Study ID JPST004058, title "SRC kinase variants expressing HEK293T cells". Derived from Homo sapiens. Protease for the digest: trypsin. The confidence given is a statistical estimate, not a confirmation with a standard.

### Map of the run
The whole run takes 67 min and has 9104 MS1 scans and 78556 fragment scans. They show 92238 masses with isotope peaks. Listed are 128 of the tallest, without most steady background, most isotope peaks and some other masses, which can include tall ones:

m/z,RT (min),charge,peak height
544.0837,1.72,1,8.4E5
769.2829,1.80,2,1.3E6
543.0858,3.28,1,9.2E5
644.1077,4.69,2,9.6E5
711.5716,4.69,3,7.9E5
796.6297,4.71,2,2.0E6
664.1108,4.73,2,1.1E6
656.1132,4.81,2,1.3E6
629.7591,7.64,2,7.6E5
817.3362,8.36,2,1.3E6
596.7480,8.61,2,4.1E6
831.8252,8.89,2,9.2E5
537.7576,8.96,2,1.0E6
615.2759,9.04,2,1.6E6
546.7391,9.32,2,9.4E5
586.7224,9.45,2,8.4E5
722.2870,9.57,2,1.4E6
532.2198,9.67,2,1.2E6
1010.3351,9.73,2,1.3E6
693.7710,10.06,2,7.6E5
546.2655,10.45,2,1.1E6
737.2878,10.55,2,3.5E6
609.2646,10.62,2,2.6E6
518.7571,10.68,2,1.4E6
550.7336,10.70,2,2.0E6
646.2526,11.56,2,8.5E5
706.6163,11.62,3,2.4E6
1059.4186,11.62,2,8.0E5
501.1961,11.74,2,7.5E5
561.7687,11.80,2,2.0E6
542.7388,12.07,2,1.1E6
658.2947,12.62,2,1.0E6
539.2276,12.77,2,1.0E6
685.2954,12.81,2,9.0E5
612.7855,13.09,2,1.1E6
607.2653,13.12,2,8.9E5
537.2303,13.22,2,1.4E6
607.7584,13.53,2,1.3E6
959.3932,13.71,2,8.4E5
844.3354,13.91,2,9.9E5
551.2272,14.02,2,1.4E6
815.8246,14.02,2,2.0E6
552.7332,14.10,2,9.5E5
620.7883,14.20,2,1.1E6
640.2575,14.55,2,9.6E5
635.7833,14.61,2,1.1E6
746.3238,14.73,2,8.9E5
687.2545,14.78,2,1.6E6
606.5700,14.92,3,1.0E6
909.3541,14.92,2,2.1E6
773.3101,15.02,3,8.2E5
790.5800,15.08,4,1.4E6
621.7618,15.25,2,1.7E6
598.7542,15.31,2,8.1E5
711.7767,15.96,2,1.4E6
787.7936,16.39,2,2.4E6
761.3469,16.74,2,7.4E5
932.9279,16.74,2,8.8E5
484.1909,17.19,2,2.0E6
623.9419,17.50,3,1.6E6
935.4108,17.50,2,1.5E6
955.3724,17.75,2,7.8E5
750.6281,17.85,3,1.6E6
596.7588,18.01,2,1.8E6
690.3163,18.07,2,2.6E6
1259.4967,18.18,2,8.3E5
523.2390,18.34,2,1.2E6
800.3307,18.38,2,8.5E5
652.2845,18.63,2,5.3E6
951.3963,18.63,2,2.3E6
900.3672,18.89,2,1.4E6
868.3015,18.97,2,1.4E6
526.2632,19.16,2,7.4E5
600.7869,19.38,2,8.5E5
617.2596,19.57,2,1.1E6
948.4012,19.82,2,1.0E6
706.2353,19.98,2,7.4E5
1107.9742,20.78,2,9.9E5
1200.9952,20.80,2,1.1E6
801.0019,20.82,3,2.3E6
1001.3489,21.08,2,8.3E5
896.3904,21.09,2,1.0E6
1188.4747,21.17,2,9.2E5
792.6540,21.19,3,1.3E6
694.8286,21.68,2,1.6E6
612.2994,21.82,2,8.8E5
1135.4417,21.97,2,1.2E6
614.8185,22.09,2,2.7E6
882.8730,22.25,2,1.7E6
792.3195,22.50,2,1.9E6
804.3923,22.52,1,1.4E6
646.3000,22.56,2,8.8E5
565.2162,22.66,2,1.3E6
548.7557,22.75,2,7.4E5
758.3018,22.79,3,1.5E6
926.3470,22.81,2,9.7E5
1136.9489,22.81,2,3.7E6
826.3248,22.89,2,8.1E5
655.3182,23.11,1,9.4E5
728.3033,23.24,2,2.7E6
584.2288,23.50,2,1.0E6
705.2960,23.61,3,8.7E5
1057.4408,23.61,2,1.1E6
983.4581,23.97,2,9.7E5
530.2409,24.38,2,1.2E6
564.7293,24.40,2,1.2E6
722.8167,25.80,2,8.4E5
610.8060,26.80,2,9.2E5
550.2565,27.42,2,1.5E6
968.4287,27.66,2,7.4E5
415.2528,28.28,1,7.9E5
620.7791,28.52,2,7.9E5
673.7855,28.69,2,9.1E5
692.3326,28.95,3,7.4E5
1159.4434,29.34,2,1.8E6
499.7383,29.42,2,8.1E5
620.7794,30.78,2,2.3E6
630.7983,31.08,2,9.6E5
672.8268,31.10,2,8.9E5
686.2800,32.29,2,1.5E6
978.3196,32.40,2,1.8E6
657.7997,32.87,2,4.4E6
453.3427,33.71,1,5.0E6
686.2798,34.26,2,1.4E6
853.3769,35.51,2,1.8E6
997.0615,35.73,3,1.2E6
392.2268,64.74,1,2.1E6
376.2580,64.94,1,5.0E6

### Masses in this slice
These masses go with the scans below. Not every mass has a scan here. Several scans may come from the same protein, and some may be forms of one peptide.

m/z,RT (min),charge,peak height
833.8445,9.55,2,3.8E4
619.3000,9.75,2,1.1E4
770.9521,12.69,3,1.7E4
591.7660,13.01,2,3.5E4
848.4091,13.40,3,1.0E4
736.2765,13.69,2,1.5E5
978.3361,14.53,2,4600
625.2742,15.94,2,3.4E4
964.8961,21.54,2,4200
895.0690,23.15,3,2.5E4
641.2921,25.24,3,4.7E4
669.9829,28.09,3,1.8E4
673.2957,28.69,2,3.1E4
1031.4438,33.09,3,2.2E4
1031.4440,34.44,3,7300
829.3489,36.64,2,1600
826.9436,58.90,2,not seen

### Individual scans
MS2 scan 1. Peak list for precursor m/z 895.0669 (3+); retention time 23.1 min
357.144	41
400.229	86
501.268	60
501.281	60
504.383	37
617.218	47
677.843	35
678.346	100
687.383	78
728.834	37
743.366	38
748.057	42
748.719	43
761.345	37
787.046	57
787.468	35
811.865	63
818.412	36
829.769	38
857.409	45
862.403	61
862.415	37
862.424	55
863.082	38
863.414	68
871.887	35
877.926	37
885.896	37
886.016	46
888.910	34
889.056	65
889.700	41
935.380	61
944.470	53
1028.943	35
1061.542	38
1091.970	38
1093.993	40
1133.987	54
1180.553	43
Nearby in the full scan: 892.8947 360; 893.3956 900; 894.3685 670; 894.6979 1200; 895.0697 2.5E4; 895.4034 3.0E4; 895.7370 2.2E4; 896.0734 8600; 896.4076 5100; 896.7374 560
Possible peptides:
1. S[Phospho]GTPPRQGSITS[Phospho]PQANEQSVTPQR | 0.25
2. SGT[Phospho]PPRQGSITS[Phospho]PQANEQSVTPQR | 0.20
3. S[Phospho]GT[Phospho]PPRQGSITSPQANEQSVTPQR | 0.15
4. SGTPPRQGS[Phospho]ITS[Phospho]PQANEQSVTPQR | 0.10
The peaks do not settle the modification site.
Source protein: Serine/arginine repetitive matrix protein 2 (SRRM2, Q9UQ35), if the peptide is right
Explained peaks, assuming the first:
- 400.23: y3
- 501.28: y4
- 677.84: y12 2+
- 687.38: y6
- 728.83: b14-H3PO4 2+
- 761.35: y13 2+
- 811.87: y14 2+
- 862.40: precursor-H3PO4 3+
- 885.90: b17-H3PO4 2+
- 1091.97: b20 2+
- 1133.99: b21-NH3 2+

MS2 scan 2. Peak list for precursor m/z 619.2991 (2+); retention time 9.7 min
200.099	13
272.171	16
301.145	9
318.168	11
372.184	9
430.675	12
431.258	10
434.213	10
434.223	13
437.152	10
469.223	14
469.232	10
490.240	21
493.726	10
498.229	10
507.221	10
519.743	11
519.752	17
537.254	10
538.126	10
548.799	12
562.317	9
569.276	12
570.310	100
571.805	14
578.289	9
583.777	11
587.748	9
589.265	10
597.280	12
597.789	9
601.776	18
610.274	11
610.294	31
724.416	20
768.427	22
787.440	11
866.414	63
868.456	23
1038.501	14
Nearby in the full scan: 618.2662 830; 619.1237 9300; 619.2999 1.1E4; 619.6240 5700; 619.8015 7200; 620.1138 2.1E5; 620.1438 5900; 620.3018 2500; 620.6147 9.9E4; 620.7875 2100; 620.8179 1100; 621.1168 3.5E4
Possible peptides:
1. AQTAPTKTS[Phospho]PR | 0.90
Source protein: E3 ubiquitin-protein ligase TRIP12 (TRIP12, Q14669)
Explained peaks:
- 200.10: b2
- 272.17: y2
- 301.15: b3
- 372.18: b4
- 469.22: y8 2+
- 469.23: b5
- 519.75: y9 2+
- 570.31: precursor-H3PO4 2+
- 583.78: y10 2+
- 610.29: precursor-H2O 2+
- 768.43: y7-H3PO4
- 866.41: y7
- 868.46: b9-H3PO4
- 1038.50: y9

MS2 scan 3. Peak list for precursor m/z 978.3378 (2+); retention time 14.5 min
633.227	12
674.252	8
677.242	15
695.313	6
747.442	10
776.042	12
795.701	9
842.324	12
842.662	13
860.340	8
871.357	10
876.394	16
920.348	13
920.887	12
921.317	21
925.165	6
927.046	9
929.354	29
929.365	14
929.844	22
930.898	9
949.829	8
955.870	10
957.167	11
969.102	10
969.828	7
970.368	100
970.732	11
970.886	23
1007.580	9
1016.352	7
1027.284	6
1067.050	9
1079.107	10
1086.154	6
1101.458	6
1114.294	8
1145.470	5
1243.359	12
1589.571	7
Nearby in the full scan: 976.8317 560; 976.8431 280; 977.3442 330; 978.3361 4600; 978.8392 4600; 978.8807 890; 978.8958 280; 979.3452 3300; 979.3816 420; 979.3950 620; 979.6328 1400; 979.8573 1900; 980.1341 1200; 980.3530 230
Possible peptides:
1. GGHSSVSTESESSS[Phospho]FHS[Phospho]S | 0.35
2. GGHSSVSTESESS[Phospho]SFHS[Phospho]S | 0.25
3. GGHSSVSTESESSS[Phospho]FHSS[Phospho] | 0.05
4. GGHSSVSTESESS[Phospho]SFHSS[Phospho] | 0.05
The peaks do not settle the modification site.
Source protein: C-X-C chemokine receptor type 4 (CXCR4, P61073), if the peptide is right
Explained peaks, assuming the first:
- 695.31: b8-H2O
- 842.32: b16 2+
- 921.32: y16 2+
- 929.35: precursor-H3PO4 2+
- 949.83: y17 2+
- 969.83: precursor-NH3 2+
- 1027.28: y8
- 1145.47: b12
- 1243.36: y10

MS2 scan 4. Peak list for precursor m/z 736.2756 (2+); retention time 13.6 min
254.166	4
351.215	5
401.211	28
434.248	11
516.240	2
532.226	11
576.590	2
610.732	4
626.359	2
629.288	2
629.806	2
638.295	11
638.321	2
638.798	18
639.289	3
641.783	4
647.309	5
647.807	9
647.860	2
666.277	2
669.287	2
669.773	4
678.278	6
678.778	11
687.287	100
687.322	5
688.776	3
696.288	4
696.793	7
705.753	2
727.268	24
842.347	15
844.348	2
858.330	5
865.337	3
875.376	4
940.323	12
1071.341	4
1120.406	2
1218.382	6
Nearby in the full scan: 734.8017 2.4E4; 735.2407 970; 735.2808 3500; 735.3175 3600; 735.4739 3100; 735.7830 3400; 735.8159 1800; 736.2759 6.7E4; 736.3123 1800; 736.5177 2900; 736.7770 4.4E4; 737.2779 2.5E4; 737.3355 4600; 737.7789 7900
Possible peptides:
1. RPPT[Phospho]PC[Carbamidomethyl]S[Phospho]DPER | 0.99
Source protein: HIRA-interacting protein 3 (HIRIP3, Q9BW71)
Explained peaks:
- 254.17: b2
- 351.22: b3
- 401.21: y3
- 434.25: b4-H3PO4
- 516.24: y4
- 532.23: b4
- 629.29: b5
- 687.29: precursor-H3PO4 2+
- 727.27: precursor-H2O 2+
- 842.35: y7-H3PO4
- 858.33: b7-H3PO4
- 940.32: y7
- 1071.34: b8
- 1120.41: y9-H3PO4
- 1218.38: y9

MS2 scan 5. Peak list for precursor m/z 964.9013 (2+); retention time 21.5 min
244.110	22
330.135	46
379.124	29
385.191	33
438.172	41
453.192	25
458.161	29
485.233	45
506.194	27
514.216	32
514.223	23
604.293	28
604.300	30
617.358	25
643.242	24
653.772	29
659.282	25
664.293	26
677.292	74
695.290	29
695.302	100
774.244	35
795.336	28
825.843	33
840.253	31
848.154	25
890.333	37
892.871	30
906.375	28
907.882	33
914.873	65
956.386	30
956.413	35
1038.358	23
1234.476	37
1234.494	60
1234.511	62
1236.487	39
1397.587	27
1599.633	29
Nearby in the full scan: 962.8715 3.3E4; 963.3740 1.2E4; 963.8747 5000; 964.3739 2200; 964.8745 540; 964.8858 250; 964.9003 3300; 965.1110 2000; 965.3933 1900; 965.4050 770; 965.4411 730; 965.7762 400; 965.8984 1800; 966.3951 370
Possible peptides:
1. NQSTTYPVY[Phospho]TESTDDK | 0.90
Source protein: Adenomatous polyposis coli protein (APC, P25054)
Explained peaks:
- 330.14: b3
- 514.22: b5-H2O
- 677.29: b6-H2O
- 695.30: b6
- 795.34: y7
- 907.88: y15 2+
- 956.39: precursor-NH3 2+
- 1038.36: y8
- 1234.49: y10
- 1599.63: y13

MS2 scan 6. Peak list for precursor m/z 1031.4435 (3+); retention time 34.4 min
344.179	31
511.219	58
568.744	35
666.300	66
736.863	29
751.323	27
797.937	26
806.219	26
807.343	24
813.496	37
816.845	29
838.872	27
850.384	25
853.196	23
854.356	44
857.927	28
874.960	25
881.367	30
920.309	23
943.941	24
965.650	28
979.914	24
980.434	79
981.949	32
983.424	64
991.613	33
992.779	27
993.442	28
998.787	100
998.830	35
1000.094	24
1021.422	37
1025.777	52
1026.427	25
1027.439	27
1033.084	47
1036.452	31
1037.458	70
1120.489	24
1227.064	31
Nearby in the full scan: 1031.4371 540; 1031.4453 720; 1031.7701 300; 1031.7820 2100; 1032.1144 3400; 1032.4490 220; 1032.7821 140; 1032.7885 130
Possible peptides: unidentified

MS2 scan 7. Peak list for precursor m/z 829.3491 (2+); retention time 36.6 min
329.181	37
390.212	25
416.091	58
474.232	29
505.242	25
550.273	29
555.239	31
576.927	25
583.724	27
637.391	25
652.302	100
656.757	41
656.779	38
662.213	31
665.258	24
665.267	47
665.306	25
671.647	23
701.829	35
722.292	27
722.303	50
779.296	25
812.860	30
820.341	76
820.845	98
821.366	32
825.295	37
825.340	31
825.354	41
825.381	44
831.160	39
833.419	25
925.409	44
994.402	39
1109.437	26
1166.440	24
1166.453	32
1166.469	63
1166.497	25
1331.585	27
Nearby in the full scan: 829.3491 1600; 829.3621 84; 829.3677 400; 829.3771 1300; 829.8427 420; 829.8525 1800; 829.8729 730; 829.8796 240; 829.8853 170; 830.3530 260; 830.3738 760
Possible peptides:
1. QSLYGDY[Phospho]VFDTNR | 0.99
Source protein: Adenomatous polyposis coli protein (APC, P25054)
Explained peaks:
- 329.18: b3
- 390.21: y3
- 474.23: b4-H2O
- 505.24: y4
- 583.72: y9 2+
- 652.30: y5
- 656.76: y10-NH3 2+
- 665.26: y10 2+
- 820.34: precursor-H2O 2+
- 820.85: precursor-NH3 2+
- 994.40: y7
- 1109.44: y8
- 1166.45: y9

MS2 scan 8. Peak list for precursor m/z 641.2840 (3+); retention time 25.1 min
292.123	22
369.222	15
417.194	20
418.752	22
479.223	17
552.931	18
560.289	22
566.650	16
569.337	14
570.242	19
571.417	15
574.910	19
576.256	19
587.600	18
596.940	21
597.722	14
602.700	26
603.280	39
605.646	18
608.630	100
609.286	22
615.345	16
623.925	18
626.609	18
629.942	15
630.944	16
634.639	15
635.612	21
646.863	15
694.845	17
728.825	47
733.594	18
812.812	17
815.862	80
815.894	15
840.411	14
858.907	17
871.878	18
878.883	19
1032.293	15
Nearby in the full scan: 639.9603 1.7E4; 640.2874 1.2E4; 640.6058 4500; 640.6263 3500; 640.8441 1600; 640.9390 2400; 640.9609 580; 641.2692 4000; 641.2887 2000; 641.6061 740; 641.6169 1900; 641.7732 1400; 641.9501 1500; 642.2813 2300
Possible peptides:
1. YQY[Phospho]GGLNSGRPVT[Phospho]PPR | 0.45
2. YQY[Phospho]GGLNS[Phospho]GRPVTPPR | 0.10
The peaks do not settle the modification site.
Source protein: Serine/threonine-protein phosphatase PP1-beta catalytic subunit (PPP1CB, P62140), if the peptide is right
Explained peaks, assuming the first:
- 292.12: b2
- 369.22: y3
- 608.63: precursor-H3PO4 3+
- 635.61: precursor-NH3 3+
- 815.86: y14 2+

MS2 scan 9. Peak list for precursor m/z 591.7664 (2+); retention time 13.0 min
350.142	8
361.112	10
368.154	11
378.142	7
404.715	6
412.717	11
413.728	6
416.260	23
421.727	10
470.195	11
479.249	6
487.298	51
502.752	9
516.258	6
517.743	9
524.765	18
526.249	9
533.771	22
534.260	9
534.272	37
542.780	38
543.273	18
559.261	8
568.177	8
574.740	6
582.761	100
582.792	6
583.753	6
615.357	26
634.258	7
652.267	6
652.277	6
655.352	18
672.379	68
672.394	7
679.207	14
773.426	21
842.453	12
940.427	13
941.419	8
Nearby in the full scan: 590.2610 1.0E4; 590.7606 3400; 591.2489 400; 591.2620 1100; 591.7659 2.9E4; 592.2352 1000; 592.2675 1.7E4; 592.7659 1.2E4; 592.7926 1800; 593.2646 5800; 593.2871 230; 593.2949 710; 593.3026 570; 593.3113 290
Possible peptides:
1. QNS[Phospho]TGQAQIR | 0.99
Source protein: Isoform 2 of Ras GTPase-activating protein nGAP (RASAL2, Q9UJF2-2) (or a close relative)
Explained peaks:
- 416.26: y3
- 421.73: y8-H3PO4 2+
- 470.20: b5-H3PO4
- 487.30: y4
- 542.78: precursor-H3PO4 2+
- 568.18: b5
- 582.76: precursor-H2O 2+
- 615.36: y5
- 655.35: y6-NH3
- 672.38: y6
- 679.21: b6-NH3
- 773.43: y7
- 842.45: y8-H3PO4
- 940.43: y8

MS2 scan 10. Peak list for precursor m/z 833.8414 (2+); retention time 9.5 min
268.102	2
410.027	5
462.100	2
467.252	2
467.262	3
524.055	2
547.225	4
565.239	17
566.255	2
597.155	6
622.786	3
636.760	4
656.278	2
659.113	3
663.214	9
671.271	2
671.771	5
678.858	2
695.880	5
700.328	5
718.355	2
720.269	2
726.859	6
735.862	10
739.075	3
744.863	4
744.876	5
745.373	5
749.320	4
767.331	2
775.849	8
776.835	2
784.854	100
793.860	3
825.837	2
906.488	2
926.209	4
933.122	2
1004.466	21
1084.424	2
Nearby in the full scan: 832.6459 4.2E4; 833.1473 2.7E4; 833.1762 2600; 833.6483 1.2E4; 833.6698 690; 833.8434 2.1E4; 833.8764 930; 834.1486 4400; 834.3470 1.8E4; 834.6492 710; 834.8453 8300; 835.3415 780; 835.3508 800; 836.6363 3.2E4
Possible peptides:
1. VKS[Phospho]ST[Phospho]PPRQS[Phospho]PSR | 0.40
2. VKS[Phospho]ST[Phospho]PPRQSPS[Phospho]R | 0.10
3. VKS[Phospho]S[Phospho]TPPRQS[Phospho]PSR | 0.05
The peaks do not settle the modification site.
Source protein: Serine/arginine repetitive matrix protein 2 (SRRM2, Q9UQ35), if the peptide is right
Explained peaks, assuming the first:
- 565.24: b5-H3PO4
- 636.76: y10 2+
- 663.21: b5
- 671.27: y11-H3PO4 2+
- 720.27: y11 2+
- 784.85: precursor-H3PO4 2+
- 906.49: y8-H3PO4
- 1004.47: y8

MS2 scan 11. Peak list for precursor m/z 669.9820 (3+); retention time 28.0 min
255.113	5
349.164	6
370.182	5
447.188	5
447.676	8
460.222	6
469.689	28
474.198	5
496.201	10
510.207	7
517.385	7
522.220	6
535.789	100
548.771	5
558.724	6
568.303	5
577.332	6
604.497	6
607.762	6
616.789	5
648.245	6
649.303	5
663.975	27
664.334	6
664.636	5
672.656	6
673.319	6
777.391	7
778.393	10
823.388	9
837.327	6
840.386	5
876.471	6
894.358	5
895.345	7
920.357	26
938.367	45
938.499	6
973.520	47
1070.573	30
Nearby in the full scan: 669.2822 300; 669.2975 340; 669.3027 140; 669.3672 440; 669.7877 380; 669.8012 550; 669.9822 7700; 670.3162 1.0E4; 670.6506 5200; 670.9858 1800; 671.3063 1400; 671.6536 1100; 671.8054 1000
Possible peptides:
1. SGRS[Phospho]PTGNTPPVIDSVSEK | 0.75
2. S[Phospho]GRSPTGNTPPVIDSVSEK | 0.10
The peaks do not settle the modification site.
Source protein: Adenomatous polyposis coli protein (APC, P25054)
Explained peaks, assuming the first:
- 370.18: b4-H3PO4
- 469.69: b9 2+
- 535.79: y10 2+
- 607.76: b12-NH3 2+
- 648.25: b6-H2O
- 663.98: precursor-H2O 3+
- 777.39: y7
- 823.39: b16 2+
- 837.33: b8
- 840.39: b9-H3PO4
- 876.47: y8
- 920.36: b9-H2O
- 938.37: b9
- 973.52: y9
- 1070.57: y10

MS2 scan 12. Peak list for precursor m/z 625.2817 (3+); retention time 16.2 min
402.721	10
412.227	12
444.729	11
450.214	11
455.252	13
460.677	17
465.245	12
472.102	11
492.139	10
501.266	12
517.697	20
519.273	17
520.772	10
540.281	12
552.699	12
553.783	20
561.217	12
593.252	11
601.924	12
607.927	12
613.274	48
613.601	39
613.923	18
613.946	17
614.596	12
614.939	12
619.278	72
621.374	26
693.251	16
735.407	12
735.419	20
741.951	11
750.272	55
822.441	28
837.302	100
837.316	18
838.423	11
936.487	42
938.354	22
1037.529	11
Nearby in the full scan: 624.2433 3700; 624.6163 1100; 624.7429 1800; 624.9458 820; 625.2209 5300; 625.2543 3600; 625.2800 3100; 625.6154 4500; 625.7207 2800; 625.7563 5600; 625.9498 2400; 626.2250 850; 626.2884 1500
Possible peptides:
1. KPNPLANSNTSGY[Phospho]SESK | 0.99
Source protein: E3 ubiquitin-protein ligase TRIP12 (TRIP12, Q14669)
Explained peaks:
- 402.72: b8-H2O 2+
- 450.21: y4
- 460.68: y8-H2O 2+
- 517.70: y9-H2O 2+
- 519.27: b10 2+
- 553.78: b11-H2O 2+
- 561.22: y10-H2O 2+
- 619.28: precursor-H2O 3+
- 621.37: b6
- 693.25: y5
- 735.42: b7
- 750.27: y6
- 822.44: b8
- 837.30: y7
- 936.49: b9
- 938.35: y8
- 1037.53: b10

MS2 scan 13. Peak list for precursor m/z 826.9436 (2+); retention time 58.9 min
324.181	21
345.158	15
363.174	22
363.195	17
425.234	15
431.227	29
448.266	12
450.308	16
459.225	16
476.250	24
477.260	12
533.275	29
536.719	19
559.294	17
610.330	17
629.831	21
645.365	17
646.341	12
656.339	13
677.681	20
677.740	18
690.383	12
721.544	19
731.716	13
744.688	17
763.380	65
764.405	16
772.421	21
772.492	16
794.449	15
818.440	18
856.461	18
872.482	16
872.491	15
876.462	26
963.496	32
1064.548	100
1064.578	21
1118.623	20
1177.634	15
Possible peptides:
1. FTNLLTSILDSAETK | 0.90
Source protein: Kynureninase (KYNU, Q16719)
Explained peaks:
- 345.16: b3-H2O
- 459.23: b4-NH3
- 476.25: b4
- 690.38: b6
- 763.38: y7
- 818.44: precursor-NH3 2+
- 872.49: b8-H2O
- 876.46: y8
- 963.50: y9
- 1064.55: y10
- 1118.62: b10
- 1177.63: y11

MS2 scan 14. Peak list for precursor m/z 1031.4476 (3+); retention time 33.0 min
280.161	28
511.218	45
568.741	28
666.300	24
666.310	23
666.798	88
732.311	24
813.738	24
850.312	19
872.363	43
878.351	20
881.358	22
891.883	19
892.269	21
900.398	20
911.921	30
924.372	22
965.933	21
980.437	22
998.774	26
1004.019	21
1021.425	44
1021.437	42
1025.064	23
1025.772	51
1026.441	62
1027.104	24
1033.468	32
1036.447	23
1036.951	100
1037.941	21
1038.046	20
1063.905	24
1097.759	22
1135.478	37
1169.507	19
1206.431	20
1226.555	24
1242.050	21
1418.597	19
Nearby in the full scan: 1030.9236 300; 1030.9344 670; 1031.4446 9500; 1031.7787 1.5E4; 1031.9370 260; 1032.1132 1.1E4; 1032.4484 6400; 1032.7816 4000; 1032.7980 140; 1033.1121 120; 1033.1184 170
Possible peptides:
1. HGGS[Phospho]PQPLATT[Phospho]PLSQEPVNPPSEAS[Phospho]PTR | 0.25
2. HGGS[Phospho]PQPLATTPLS[Phospho]QEPVNPPSEAS[Phospho]PTR | 0.20
The peaks do not settle the modification site.
Source protein: Serine/arginine repetitive matrix protein 2 (SRRM2, Q9UQ35), if the peptide is right
Explained peaks, assuming the first:
- 511.22: y9 2+
- 666.30: y12 2+
- 872.36: b16-H2O 2+
- 881.36: b16 2+
- 924.37: y8
- 998.77: precursor-H3PO4 3+
- 1021.44: y9
- 1025.77: precursor-NH3 3+
- 1026.44: b10
- 1036.45: b19 2+
- 1135.48: y10

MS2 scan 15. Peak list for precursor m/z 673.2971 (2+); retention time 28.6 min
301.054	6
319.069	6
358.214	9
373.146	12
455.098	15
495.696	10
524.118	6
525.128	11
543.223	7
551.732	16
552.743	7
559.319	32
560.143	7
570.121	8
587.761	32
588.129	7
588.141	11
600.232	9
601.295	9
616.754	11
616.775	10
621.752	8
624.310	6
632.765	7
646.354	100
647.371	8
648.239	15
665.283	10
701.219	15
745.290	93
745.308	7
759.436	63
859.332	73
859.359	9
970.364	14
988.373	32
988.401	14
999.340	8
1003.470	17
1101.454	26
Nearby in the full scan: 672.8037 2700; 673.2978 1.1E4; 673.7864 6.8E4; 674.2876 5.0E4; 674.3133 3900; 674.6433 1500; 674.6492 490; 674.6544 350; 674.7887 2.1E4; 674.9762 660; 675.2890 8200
Possible peptides:
1. LMIENPY[Phospho]ETR | 0.98
Source protein: Protein unc-119 homolog B (UNC119B, A6NIH7)
Explained peaks:
- 358.21: b3
- 373.15: y5 2+
- 601.30: b5
- 616.75: y9 2+
- 624.31: precursor-H3PO4 2+
- 648.24: y4
- 745.29: y5
- 859.33: y6
- 970.36: y7-H2O
- 988.37: y7
- 1101.45: y8

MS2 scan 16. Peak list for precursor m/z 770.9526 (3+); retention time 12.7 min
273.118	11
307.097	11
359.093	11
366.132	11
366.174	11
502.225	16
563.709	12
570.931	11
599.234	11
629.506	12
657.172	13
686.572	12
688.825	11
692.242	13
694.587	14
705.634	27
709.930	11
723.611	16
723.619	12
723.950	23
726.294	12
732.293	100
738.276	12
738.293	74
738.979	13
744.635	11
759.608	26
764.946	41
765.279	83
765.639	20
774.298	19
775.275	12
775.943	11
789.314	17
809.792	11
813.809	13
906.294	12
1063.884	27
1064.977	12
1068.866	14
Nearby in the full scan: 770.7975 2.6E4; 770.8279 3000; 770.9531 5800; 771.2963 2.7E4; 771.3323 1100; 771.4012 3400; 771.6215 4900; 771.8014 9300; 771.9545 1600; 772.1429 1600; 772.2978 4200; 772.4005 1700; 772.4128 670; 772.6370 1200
Possible peptides: unidentified

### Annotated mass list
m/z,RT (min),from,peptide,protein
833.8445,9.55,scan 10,VKS[Phospho]ST[Phospho]PPRQS[Phospho]PSR (only a guess),"SRRM2, if the peptide is right"
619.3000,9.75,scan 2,AQTAPTKTS[Phospho]PR,TRIP12
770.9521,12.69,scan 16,unlabelled,-
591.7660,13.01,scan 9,QNS[Phospho]TGQAQIR,RASAL2 (or a close relative)
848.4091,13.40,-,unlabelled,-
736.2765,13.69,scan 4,RPPT[Phospho]PC[Carbamidomethyl]S[Phospho]DPER,HIRIP3
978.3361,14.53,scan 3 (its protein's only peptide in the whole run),GGHSSVSTESESSS[Phospho]FHS[Phospho]S (only a guess),"CXCR4, if the peptide is right (rests on one peptide)"
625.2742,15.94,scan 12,KPNPLANSNTSGY[Phospho]SESK,TRIP12
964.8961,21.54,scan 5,NQSTTYPVY[Phospho]TESTDDK,APC
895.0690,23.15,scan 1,S[Phospho]GTPPRQGSITS[Phospho]PQANEQSVTPQR (only a guess),"SRRM2, if the peptide is right"
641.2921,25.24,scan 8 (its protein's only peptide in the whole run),YQY[Phospho]GGLNSGRPVT[Phospho]PPR (only a guess),"PPP1CB, if the peptide is right (rests on one peptide)"
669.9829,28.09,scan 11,SGRS[Phospho]PTGNTPPVIDSVSEK (site uncertain),APC
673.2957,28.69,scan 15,LMIENPY[Phospho]ETR,UNC119B
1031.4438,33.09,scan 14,HGGS[Phospho]PQPLATT[Phospho]PLSQEPVNPPSEAS[Phospho]PTR (only a guess),"SRRM2, if the peptide is right"
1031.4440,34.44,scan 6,unlabelled,-
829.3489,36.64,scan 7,QSLYGDY[Phospho]VFDTNR,APC
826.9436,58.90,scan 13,FTNLLTSILDSAETK,KYNU

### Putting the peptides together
- Scans 2 and 12: 2 peptides of E3 ubiquitin-protein ligase TRIP12 (TRIP12, Q14669). These scans cover residues 799-815 and 1419-1429 of its 1992 residues.
- Scans 5, 7 and 11: 3 peptides of Adenomatous polyposis coli protein (APC, P25054). These scans cover residues 793-805, 1070-1085 and 2671-2689 of its 2843 residues.